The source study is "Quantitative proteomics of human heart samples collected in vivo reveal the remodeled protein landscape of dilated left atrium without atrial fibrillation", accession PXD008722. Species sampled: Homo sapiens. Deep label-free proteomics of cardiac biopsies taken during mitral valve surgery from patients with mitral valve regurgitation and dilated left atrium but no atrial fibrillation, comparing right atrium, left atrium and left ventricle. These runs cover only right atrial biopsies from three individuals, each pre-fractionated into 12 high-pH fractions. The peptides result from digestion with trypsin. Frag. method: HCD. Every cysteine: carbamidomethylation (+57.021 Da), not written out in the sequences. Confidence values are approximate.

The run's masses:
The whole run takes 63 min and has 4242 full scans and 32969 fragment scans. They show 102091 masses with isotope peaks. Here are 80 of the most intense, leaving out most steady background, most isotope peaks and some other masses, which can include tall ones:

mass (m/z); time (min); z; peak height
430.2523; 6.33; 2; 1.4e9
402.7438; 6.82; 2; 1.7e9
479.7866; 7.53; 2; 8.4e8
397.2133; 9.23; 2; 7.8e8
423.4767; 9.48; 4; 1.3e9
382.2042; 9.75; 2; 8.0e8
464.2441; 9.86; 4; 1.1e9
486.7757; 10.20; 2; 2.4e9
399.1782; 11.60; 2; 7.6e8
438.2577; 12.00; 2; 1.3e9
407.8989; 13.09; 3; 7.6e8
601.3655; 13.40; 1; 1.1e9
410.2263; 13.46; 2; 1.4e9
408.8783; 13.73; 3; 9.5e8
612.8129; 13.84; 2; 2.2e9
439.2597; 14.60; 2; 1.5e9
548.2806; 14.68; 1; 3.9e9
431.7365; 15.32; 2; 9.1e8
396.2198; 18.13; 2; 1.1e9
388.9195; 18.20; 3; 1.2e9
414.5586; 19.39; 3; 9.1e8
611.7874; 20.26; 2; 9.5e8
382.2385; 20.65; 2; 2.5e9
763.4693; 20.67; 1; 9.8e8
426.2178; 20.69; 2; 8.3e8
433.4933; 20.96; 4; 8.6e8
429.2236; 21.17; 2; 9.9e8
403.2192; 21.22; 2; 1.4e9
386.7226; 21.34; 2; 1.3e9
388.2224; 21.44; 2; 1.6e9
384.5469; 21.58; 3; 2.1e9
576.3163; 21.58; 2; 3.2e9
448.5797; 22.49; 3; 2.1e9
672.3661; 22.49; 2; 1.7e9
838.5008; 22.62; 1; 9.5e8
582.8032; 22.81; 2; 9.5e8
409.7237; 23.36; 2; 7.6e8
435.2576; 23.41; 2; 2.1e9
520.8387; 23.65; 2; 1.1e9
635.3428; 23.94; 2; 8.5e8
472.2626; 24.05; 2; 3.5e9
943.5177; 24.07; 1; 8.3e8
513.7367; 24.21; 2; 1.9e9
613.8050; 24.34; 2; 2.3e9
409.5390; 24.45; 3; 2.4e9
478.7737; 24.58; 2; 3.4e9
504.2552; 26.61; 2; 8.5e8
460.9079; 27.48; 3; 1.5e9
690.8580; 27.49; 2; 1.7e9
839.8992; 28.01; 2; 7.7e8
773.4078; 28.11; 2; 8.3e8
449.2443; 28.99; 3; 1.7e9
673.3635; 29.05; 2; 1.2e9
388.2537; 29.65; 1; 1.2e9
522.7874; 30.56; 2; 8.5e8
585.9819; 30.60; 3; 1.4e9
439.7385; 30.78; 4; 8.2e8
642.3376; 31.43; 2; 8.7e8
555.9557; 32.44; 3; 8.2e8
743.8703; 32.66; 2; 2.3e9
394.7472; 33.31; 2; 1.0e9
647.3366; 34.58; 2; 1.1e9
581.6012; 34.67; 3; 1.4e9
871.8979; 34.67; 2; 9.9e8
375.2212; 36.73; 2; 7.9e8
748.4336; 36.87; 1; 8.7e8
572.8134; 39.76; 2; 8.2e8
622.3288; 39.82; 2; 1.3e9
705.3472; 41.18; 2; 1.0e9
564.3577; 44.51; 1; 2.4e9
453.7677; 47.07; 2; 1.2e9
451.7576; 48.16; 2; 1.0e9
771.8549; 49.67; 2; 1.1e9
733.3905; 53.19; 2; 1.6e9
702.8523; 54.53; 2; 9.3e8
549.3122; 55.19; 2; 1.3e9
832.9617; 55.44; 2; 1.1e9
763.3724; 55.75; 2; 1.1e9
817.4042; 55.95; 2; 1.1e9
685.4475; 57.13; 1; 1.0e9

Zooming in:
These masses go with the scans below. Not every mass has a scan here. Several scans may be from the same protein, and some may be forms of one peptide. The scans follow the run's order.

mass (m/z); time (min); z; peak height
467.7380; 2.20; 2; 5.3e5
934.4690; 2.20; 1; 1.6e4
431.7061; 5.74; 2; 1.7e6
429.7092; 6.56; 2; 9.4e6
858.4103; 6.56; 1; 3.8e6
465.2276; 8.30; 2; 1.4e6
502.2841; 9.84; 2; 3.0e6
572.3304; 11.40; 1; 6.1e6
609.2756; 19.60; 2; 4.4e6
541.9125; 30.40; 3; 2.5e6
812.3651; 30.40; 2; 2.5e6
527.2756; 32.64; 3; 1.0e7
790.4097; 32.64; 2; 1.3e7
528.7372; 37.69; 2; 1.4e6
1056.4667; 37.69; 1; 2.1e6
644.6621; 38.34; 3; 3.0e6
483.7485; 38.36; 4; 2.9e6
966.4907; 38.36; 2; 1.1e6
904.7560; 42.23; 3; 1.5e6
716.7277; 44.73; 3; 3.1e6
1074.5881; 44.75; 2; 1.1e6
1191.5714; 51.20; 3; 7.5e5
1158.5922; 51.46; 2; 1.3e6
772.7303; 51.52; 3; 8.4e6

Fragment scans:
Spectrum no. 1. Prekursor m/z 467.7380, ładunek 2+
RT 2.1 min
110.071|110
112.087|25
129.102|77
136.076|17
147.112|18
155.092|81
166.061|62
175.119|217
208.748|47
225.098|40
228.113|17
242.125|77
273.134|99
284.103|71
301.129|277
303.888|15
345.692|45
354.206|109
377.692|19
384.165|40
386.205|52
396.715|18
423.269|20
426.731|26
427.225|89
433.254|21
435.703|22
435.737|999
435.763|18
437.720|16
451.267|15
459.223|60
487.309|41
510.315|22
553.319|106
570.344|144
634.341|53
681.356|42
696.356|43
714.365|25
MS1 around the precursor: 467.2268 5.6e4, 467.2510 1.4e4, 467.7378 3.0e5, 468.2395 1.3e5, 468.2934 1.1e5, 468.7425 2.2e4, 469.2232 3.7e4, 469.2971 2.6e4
First choice: YHM[Oxidation]VGRR
Match probability: 98%
Alternatives: none in contention
Fragment matches: 110.071 = immonium H | 112.087 = immonium R-NH3 | 136.076 = immonium Y | 175.119 = y1+ | 273.134 = a2+ | 301.129 = b2+ | 354.206 = y6-CH4SO++ | 377.692 = y6-NH3++ | 384.165 = b3-CH4SO+ | 386.205 = y6++ | 435.737 = precursor-CH4SO++ | 459.223 = precursor-NH3++ | 487.309 = y4+ | 570.344 = y5-CH4SO+ | 634.341 = y5+ | 696.356 = b6-CH4SO+

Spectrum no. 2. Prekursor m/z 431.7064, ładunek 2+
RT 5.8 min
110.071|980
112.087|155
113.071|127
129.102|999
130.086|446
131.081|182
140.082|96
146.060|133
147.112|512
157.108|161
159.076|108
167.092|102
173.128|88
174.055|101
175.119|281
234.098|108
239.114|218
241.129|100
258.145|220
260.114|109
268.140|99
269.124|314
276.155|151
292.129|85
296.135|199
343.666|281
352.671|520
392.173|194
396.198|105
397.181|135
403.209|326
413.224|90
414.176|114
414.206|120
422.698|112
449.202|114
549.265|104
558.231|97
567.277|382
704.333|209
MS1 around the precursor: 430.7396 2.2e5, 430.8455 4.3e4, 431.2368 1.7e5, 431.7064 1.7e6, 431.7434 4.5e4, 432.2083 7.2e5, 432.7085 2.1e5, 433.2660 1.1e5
First choice: GTHTW[Trp->Kynurenin]EK
Match probability: 90%
Alternatives: none in contention
Fragment matches: 110.071 = immonium H | 129.102 = y1-H2O+ | 130.086 = y1-NH3+ | 131.081 = a2+ | 147.112 = y1+ | 159.076 = b2+ | 239.114 = TH internal | 258.145 = y2-H2O+ | 268.140 = a3+ | 276.155 = y2+ | 292.129 = TW[Trp->Kynurenin] internal | 296.135 = b3+ | 343.666 = y5-H2O++ | 352.671 = y5++ | 397.181 = b4+ | 422.698 = precursor-H2O++ | 449.202 = y3-NH3+ | 549.265 = y4-H2O+ | 558.231 = HTW[Trp->Kynurenin]E internal | 567.277 = y4+ | 704.333 = y5+

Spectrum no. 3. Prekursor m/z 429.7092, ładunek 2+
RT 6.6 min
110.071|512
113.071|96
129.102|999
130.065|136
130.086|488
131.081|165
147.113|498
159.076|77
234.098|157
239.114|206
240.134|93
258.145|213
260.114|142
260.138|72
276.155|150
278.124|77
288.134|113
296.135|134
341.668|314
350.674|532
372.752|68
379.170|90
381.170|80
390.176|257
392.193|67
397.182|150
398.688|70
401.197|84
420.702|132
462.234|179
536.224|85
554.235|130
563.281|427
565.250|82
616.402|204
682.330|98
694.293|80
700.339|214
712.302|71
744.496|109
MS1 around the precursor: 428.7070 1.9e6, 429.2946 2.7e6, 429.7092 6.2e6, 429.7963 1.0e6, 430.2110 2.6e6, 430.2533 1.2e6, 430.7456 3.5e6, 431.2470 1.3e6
Relative to scan 2, this peptide measures about 3.99 Da lighter. The peaks in common include that scan's b2+, b3+, b4+, y1+ and y2+. Shifted by that mass, divided by the ion's charge: that scan's y4+ to 563.281, y5+ to 700.339, y5++ to 350.674.
First choice: GTHTWEK
Match probability: 99%
Alternatives: none in contention
Fragment matches: 110.071 = immonium H | 129.102 = y1-H2O+ | 130.086 = y1-NH3+ | 131.081 = a2+ | 147.113 = y1+ | 159.076 = b2+ | 239.114 = TH internal | 258.145 = y2-H2O+ | 260.138 = TW-CO internal | 276.155 = y2+ | 278.124 = b3-H2O+ | 288.134 = TW internal | 296.135 = b3+ | 341.668 = y5-H2O++ | 350.674 = y5++ | 379.170 = b4-H2O+ | 392.193 = y6-H2O++ | 397.182 = b4+ | 401.197 = y6++ | 420.702 = precursor-H2O++ | 462.234 = y3+ | 554.235 = HTWE internal | 563.281 = y4+ | 565.250 = b5-H2O+ | 682.330 = y5-H2O+ | 694.293 = b6-H2O+ | 700.339 = y5+ | 712.302 = b6+

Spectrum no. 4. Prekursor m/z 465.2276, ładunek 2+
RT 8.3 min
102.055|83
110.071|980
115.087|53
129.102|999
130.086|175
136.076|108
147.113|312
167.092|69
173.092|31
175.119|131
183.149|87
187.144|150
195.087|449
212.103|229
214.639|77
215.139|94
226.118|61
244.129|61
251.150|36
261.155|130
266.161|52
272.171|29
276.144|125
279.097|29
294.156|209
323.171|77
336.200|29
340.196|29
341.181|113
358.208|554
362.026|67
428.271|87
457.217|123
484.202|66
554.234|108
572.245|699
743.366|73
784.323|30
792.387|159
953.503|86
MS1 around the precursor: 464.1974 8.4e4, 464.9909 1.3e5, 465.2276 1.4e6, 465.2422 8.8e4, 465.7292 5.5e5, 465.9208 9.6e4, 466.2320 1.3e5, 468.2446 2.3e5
First choice: HGVYN[Deamidated]PNK
Match probability: 99%
Alternatives: none in contention
Fragment matches: 110.071 = immonium H | 129.102 = y1-H2O+ | 130.086 = y1-NH3+ | 136.076 = immonium Y | 147.113 = y1+ | 167.092 = a2+ | 195.087 = b2+ | 212.103 = PN internal | 244.129 = y2-NH3+ | 261.155 = y2+ | 266.161 = a3+ | 276.144 = b3-H2O+ | 279.097 = YN[Deamidated] internal | 294.156 = b3+ | 340.196 = y3-H2O+ | 341.181 = y3-NH3+ | 358.208 = y3+ | 457.217 = b4+ | 554.234 = b5-H2O+ | 572.245 = b5+ | 792.387 = y7+

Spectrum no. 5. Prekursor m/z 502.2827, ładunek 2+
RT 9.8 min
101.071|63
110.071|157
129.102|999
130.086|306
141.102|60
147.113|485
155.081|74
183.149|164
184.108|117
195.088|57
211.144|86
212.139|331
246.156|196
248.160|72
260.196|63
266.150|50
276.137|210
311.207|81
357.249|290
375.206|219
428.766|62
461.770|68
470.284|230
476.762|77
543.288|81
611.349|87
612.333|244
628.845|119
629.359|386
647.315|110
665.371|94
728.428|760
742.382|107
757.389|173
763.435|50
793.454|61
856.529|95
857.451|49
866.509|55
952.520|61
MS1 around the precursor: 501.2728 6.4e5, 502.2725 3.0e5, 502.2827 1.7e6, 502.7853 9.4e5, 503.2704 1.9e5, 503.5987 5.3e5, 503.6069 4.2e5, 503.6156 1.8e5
First choice: M[Oxidation]KVQGSPLK
Match probability: 99%
Alternatives: none in contention
Fragment matches: 101.071 = immonium Q | 129.102 = y1-H2O+ | 130.086 = y1-NH3+ | 147.113 = y1+ | 183.149 = PL-CO internal | 211.144 = PL internal | 212.139 = b2-CH4SO+ | 260.196 = y2+ | 276.137 = b2+ | 311.207 = b3-CH4SO+ | 357.249 = y3+ | 375.206 = b3+ | 428.766 = y8++ | 470.284 = precursor-CH4SO++ | 611.349 = y6-H2O+ | 612.333 = y6-NH3+ | 629.359 = y6+ | 647.315 = b6+ | 728.428 = y7+ | 793.454 = b8-CH4SO+ | 856.529 = y8+ | 857.451 = b8+

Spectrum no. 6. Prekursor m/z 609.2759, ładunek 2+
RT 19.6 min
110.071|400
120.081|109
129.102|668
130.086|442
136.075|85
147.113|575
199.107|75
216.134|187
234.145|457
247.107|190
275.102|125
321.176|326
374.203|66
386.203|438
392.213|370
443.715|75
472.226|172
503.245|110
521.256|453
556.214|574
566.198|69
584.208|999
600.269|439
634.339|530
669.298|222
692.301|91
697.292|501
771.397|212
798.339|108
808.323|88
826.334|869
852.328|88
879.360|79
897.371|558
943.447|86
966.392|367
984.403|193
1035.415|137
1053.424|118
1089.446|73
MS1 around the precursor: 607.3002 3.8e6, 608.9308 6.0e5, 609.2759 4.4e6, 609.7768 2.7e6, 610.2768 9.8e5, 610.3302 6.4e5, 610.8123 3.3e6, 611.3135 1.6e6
First choice: [Gln->pyro-Glu]-QYGDHLEASSK
Match probability: 99%
Alternatives: none in contention
Fragment matches: 110.071 = immonium H | 129.102 = y1-H2O+ | 130.086 = y1-NH3+ | 136.075 = immonium Y | 147.113 = y1+ | 216.134 = y2-H2O+ | 234.145 = y2+ | 247.107 = a2+ | 275.102 = b2+ | 321.176 = y3+ | 374.203 = y4-H2O+ | 386.203 = y7++ | 392.213 = y4+ | 443.715 = y8++ | 472.226 = y9++ | 503.245 = y5-H2O+ | 521.256 = y5+ | 556.214 = a5+ | 566.198 = b5-H2O+ | 584.208 = b5+ | 600.269 = precursor-H2O++ | 634.339 = y6+ | 669.298 = a6+ | 697.292 = b6+ | 771.397 = y7+ | 798.339 = a7+ | 808.323 = b7-H2O+ | 826.334 = b7+ | 879.360 = b8-H2O+ | 897.371 = b8+ | 943.447 = y9+ | 966.392 = b9-H2O+ | 984.403 = b9+ | 1053.424 = b10-H2O+

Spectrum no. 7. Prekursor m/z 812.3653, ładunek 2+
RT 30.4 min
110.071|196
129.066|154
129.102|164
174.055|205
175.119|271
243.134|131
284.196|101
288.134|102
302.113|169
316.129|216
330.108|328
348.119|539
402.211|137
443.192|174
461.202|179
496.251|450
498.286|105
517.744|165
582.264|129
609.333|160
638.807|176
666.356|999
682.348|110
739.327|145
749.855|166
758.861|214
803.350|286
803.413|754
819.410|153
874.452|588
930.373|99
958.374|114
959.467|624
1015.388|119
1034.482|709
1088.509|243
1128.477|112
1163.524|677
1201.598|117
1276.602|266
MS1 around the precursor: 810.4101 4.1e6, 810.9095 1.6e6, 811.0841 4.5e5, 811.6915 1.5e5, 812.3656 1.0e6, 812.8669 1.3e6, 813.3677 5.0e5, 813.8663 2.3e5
First choice: EW[Dioxidation]IECAHGIGYTR
Match probability: 90%
Alternatives: none in contention
Fragment matches: 110.071 = immonium H | 175.119 = y1+ | 243.134 = IE internal | 330.108 = b2-H2O+ | 348.119 = b2+ | 402.211 = y7++ | 443.192 = b3-H2O+ | 461.202 = b3+ | 496.251 = y4+ | 517.744 = y9++ | 582.264 = y10++ | 609.333 = y5+ | 638.807 = y11++ | 666.356 = y6+ | 739.327 = y12-NH3++ | 803.350 = precursor-H2O++ | 803.413 = y7+ | 874.452 = y8+ | 930.373 = a7+ | 958.374 = b7+ | 1015.388 = b8+ | 1034.482 = y9+ | 1128.477 = b9+ | 1163.524 = y10+ | 1276.602 = y11+

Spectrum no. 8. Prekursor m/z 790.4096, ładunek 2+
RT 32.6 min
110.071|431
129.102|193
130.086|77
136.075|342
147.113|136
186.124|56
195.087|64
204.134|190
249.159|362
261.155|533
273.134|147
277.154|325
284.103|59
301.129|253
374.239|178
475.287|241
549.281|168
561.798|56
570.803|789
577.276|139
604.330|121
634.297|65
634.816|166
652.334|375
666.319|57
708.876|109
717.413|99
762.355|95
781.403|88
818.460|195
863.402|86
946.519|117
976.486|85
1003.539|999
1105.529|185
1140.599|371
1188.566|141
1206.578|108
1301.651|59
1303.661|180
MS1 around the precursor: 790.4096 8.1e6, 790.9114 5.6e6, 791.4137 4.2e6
First choice: YLYHGQTLETLGGK
Match probability: 99%
Alternatives: none in contention
Fragment matches: 110.071 = immonium H | 129.102 = y1-H2O+ | 130.086 = y1-NH3+ | 136.075 = immonium Y | 147.113 = y1+ | 186.124 = y2-H2O+ | 195.087 = HG internal | 204.134 = y2+ | 249.159 = a2+ | 261.155 = y3+ | 273.134 = YH-CO internal | 277.154 = b2+ | 301.129 = YH internal | 374.239 = y4+ | 475.287 = y5+ | 549.281 = a4+ | 561.798 = y11-H2O++ | 570.803 = y11++ | 577.276 = b4+ | 604.330 = y6+ | 634.297 = b5+ | 652.334 = y12++ | 708.876 = y13++ | 717.413 = y7+ | 762.355 = b6+ | 781.403 = precursor-H2O++ | 818.460 = y8+ | 863.402 = b7+ | 946.519 = y9+ | 976.486 = b8+ | 1003.539 = y10+ | 1105.529 = b9+ | 1140.599 = y11+ | 1188.566 = b10-H2O+ | 1206.578 = b10+ | 1301.651 = b11-H2O+ | 1303.661 = y12+

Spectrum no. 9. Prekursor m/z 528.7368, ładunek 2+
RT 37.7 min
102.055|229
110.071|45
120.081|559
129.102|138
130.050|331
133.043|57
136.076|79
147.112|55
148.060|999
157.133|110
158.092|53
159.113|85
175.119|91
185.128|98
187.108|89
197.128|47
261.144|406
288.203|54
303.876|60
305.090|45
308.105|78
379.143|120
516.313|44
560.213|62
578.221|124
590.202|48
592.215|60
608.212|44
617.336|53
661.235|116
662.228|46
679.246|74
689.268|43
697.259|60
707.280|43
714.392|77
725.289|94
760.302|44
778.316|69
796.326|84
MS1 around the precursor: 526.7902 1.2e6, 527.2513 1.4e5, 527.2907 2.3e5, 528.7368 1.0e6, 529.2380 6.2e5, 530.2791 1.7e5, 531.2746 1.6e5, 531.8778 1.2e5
First choice: VSSGSCFALE
Match probability: 85%
Alternatives: none in contention
Fragment matches: 102.055 = immonium E | 120.081 = immonium F | 130.050 = y1-H2O+ | 133.043 = immonium C(cam) | 148.060 = y1+ | 157.133 = AL-CO internal | 159.113 = a2+ | 185.128 = AL internal | 187.108 = b2+ | 261.144 = y2+ | 305.090 = GSC internal | 308.105 = CF internal | 379.143 = CFA internal | 560.213 = b6-H2O+ | 578.221 = b6+ | 707.280 = b7-H2O+ | 725.289 = b7+ | 778.316 = b8-H2O+ | 796.326 = b8+

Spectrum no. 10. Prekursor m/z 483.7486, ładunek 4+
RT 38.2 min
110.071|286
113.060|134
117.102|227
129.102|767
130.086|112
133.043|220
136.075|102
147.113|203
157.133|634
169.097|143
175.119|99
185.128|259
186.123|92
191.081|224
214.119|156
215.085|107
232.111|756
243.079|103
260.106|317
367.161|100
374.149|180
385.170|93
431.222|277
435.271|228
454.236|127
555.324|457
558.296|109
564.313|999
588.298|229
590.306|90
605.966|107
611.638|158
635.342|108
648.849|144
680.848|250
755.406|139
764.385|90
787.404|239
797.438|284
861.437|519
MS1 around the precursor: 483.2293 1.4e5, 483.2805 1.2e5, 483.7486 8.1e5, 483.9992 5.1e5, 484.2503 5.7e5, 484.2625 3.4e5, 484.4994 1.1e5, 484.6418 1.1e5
First choice: VCVNVHSFKPEELM[Oxidation]VK
Match probability: 99%
Alternatives: none in contention
Fragment matches: 110.071 = immonium H | 129.102 = y1-H2O+ | 130.086 = y1-NH3+ | 133.043 = immonium C(cam) | 147.113 = y1+ | 232.111 = a2+ | 260.106 = b2+ | 374.149 = CVN internal | 431.222 = y7++ | 454.236 = y11+++ | 558.296 = y14+++ | 611.638 = y15+++ | 635.342 = y5+ | 648.849 = y11-CH4SO++ | 680.848 = y11++ | 755.406 = y13-CH4SO++ | 764.385 = y6+ | 787.404 = y13++ | 797.438 = y7-CH4SO+ | 861.437 = y7+

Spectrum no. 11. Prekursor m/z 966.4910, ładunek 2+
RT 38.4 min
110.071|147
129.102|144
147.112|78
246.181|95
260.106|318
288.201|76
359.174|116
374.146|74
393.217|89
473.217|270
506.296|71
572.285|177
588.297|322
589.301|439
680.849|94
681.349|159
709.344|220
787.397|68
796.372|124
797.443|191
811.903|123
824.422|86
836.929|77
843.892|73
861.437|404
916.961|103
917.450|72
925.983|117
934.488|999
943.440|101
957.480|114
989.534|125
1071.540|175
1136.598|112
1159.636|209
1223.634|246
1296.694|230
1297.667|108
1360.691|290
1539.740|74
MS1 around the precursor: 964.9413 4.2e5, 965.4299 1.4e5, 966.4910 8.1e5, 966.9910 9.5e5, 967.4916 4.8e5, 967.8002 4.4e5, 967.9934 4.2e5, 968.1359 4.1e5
The same neutral mass as scan 10, at another charge and at about the same time. The peaks in common include that scan's b2+, y1+, y7+, y11++ and y13++.
First choice: VCVNVHSFKPEELM[Oxidation]VK
Match probability: 99%
Alternatives: none in contention
Fragment matches: 110.071 = immonium H | 129.102 = y1-H2O+ | 147.112 = y1+ | 246.181 = y2+ | 260.106 = b2+ | 359.174 = b3+ | 374.146 = CVN internal | 393.217 = y3+ | 473.217 = b4+ | 506.296 = y4+ | 572.285 = b5+ | 680.849 = y11++ | 681.349 = a6+ | 709.344 = b6+ | 787.397 = y13++ | 796.372 = b7+ | 797.443 = y7-CH4SO+ | 836.929 = y14++ | 843.892 = b14++ | 861.437 = y7+ | 916.961 = y15++ | 934.488 = precursor-CH4SO++ | 943.440 = b8+ | 957.480 = precursor-H2O++ | 989.534 = y8+ | 1071.540 = b9+ | 1136.598 = y9+ | 1159.636 = y10-CH4SO+ | 1223.634 = y10+ | 1296.694 = y11-CH4SO+ | 1360.691 = y11+ | 1539.740 = b13+

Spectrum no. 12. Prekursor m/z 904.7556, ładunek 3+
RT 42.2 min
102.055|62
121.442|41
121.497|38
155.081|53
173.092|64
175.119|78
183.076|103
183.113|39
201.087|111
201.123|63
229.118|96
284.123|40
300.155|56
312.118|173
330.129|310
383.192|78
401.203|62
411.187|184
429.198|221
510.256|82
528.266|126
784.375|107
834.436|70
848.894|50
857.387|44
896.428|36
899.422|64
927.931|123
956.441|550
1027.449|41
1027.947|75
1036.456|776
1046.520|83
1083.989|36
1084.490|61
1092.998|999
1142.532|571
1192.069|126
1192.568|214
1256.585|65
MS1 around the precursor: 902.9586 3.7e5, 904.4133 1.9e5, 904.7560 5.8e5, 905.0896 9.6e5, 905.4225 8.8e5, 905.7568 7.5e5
First choice: EAEVVLCGGTESMSQAPYCVRNVR
Match probability: 90%
Alternatives: none in contention
Fragment matches: 102.055 = a1+ | 173.092 = a2+ | 175.119 = y1+ | 183.076 = b2-H2O+ | 201.087 = b2+ | 201.123 = EV-CO internal | 229.118 = EV internal | 300.155 = AEV internal | 312.118 = b3-H2O+ | 330.129 = b3+ | 401.203 = a4+ | 411.187 = b4-H2O+ | 429.198 = b4+ | 510.256 = b5-H2O+ | 528.266 = b5+ | 784.375 = y13++ | 848.894 = y14++ | 899.422 = y15++ | 927.931 = y16++ | 956.441 = y17++ | 1027.449 = y18-H2O++ | 1027.947 = y18-NH3++ | 1036.456 = y18++ | 1046.520 = y8-NH3+ | 1083.989 = y19-H2O++ | 1084.490 = y19-NH3++ | 1092.998 = y19++ | 1142.532 = y20++ | 1192.069 = y21++ | 1192.568 = y21++ M+1 | 1256.585 = y22++

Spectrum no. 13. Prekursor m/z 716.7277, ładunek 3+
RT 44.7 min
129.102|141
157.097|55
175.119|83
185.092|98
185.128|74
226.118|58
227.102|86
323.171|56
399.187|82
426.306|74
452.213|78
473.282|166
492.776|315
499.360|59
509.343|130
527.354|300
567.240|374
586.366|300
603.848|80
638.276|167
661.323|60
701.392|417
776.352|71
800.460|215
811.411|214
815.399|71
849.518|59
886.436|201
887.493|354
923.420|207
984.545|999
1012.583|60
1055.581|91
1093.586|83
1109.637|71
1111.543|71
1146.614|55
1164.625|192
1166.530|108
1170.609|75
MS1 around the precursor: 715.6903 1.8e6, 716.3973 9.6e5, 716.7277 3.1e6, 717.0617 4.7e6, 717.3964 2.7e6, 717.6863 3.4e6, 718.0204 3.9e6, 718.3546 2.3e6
First choice: KILATPPQEDAPSVDIANIR
Match probability: 99%
Alternatives: none in contention
Fragment matches: 157.097 = PS-CO internal | 175.119 = y1+ | 185.092 = PS internal | 185.128 = LA internal | 226.118 = PQ internal | 323.171 = PPQ internal | 399.187 = PSVD internal | 426.306 = b4+ | 452.213 = PPQE internal | 473.282 = y4+ | 492.776 = y9++ | 499.360 = a5+ | 509.343 = b5-H2O+ | 527.354 = b5+ | 567.240 = PPQED internal | 586.366 = y5+ | 638.276 = PPQEDA internal | 701.392 = y6+ | 800.460 = y7+ | 811.411 = y15++ | 849.518 = b8+ | 887.493 = y8+ | 984.545 = y9+ | 1055.581 = y10+ | 1093.586 = b10+ | 1146.614 = b11-H2O+ | 1164.625 = b11+ | 1170.609 = y11+
Likely interfering peptide: RGTGGVDTAAVGSVFDVSNADR [z=3] - 661.323 = y6+ | 776.352 = y7+ | 815.399 = b9+ | 886.436 = b10+ | 923.420 = y8+

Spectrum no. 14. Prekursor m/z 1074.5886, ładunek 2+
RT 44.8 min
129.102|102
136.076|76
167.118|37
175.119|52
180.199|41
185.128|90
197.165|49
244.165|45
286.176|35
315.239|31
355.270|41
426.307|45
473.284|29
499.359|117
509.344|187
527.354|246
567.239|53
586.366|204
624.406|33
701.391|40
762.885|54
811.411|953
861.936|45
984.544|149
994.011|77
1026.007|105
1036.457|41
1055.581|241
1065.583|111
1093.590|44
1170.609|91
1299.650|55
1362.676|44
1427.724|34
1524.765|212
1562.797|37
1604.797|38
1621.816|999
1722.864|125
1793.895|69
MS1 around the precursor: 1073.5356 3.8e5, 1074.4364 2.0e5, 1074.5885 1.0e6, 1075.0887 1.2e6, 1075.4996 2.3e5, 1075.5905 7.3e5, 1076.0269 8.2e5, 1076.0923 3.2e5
Same neutral mass as scan 13, at another charge and at about the same time. Recurring here: that scan's y1+, y4+, y5+, y6+, y9+, y10+, y11+ and y15++.
First choice: KILATPPQEDAPSVDIANIR
Match probability: 99%
Alternatives: none in contention
Fragment matches: 175.119 = y1+ | 185.128 = LA internal | 286.176 = LAT internal | 355.270 = b3+ | 426.307 = b4+ | 473.284 = y4+ | 499.359 = a5+ | 509.344 = b5-H2O+ | 527.354 = b5+ | 567.239 = PPQED internal | 586.366 = y5+ | 624.406 = b6+ | 701.391 = y6+ | 762.885 = y14++ | 811.411 = y15++ | 861.936 = y16++ | 984.544 = y9+ | 1055.581 = y10+ | 1065.583 = precursor-H2O++ | 1093.590 = b10+ | 1170.609 = y11+ | 1299.650 = y12+ | 1524.765 = y14+ | 1562.797 = b15+ | 1604.797 = y15-NH3+ | 1621.816 = y15+ | 1722.864 = y16+ | 1793.895 = y17+

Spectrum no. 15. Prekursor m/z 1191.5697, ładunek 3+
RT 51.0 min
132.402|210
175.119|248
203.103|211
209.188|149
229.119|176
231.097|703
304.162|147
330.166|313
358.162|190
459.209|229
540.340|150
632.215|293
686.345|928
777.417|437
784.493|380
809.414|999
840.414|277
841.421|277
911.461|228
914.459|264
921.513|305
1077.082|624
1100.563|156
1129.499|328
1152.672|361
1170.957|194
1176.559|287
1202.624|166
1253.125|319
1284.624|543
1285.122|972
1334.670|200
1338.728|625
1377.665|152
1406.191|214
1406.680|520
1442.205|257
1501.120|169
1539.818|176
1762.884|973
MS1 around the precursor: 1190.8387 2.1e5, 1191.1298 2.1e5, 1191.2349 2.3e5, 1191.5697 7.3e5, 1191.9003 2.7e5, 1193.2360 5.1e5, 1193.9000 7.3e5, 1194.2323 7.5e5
First choice: TEVEETAGSVPAEELVEM[Oxidation]DAEPQEAEPAKELVK with an M+2 precursor
Match probability: 85%
Alternatives: none in contention
Fragment matches: 203.103 = a2+ | 231.097 = b2+ | 330.166 = b3+ | 358.162 = EVE internal | 459.209 = b4+ | 784.493 = y7+ | 1284.624 = y23++ | 1285.122 = y23++ M+1 | 1338.728 = y12+ | 1377.665 = y25++ | 1406.191 = y26++

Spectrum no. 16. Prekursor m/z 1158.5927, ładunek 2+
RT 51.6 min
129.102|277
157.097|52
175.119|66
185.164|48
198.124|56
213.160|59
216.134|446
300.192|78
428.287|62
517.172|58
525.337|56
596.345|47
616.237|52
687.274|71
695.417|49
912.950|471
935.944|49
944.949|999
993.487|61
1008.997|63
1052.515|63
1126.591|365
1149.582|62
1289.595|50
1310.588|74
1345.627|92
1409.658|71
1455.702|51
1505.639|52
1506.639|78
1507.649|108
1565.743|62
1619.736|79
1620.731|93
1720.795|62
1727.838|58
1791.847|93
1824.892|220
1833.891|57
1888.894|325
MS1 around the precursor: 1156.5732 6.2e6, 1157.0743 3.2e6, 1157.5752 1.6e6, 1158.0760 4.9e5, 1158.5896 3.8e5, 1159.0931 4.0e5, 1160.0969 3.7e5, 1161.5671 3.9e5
First choice: VLSKPPEGVVSEVEM[Oxidation]LSSQER
Match probability: 90%
Alternatives: none in contention
Fragment matches: 129.102 = GV-CO internal | 157.097 = GV internal | 175.119 = y1+ | 185.164 = a2+ | 198.124 = SK-H2O internal | 213.160 = b2+ | 216.134 = SK internal | 300.192 = b3+ | 428.287 = b4+ | 525.337 = b5+ | 912.950 = y17-CH4SO++ | 935.944 = y17-H2O++ | 944.949 = y17++ | 1008.997 = y18++ | 1052.515 = y19++ | 1126.591 = precursor-CH4SO++ | 1149.582 = precursor-H2O++ | 1310.588 = y11+ | 1409.658 = y12+ | 1565.743 = y14+ | 1727.838 = y16-CH4SO+ | 1791.847 = y16+ | 1824.892 = y17-CH4SO+ | 1888.894 = y17+

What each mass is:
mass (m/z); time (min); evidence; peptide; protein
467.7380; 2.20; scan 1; YHM[Oxidation]VGRR; TGFBI
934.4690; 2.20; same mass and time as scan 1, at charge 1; YHM[Oxidation]VGRR; TGFBI
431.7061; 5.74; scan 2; GTHTW[Trp->Kynurenin]EK; COQ3
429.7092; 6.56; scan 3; GTHTWEK; COQ3
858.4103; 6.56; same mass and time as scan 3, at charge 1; GTHTWEK; COQ3
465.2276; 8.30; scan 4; HGVYN[Deamidated]PNK; MDH2
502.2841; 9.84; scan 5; M[Oxidation]KVQGSPLK; AKAP12
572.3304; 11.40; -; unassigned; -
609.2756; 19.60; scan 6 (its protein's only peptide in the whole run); [Gln->pyro-Glu]-QYGDHLEASSK; TRIM54 (rests on one peptide)
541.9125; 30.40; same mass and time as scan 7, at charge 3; EW[Dioxidation]IECAHGIGYTR; NDUFS5
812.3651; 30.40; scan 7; EW[Dioxidation]IECAHGIGYTR; NDUFS5
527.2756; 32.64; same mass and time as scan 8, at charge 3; YLYHGQTLETLGGK; TGFBI
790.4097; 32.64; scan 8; YLYHGQTLETLGGK; TGFBI
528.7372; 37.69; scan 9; VSSGSCFALE; MTCH1
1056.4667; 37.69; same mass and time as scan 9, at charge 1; VSSGSCFALE; MTCH1
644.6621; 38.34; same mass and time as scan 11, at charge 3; VCVNVHSFKPEELM[Oxidation]VK; HSPB8
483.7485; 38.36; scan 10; VCVNVHSFKPEELM[Oxidation]VK; HSPB8
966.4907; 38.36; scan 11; VCVNVHSFKPEELM[Oxidation]VK; HSPB8
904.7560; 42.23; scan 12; EAEVVLCGGTESMSQAPYCVRNVR; ACAA2
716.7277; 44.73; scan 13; KILATPPQEDAPSVDIANIR; TKT
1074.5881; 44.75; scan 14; KILATPPQEDAPSVDIANIR; TKT
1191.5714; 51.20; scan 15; TEVEETAGSVPAEELVEM[Oxidation]DAEPQEAEPAKELVK with an M+2 precursor; AKAP12
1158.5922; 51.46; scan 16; VLSKPPEGVVSEVEM[Oxidation]LSSQER; AKAP12
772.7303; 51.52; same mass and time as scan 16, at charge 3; VLSKPPEGVVSEVEM[Oxidation]LSSQER; AKAP12

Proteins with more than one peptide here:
- Scans 1 and 8: 2 peptides of Transforming growth factor-beta-induced protein ig-h3 (TGFBI, Q15582). These scans cover residues 173-179 and 448-461 of its 683 residues.
- Scans 5, 15 and 16: 3 peptides of A-kinase anchor protein 12 (AKAP12, Q02952). These scans cover residues 433-465 and 488-517 of its 1782 residues.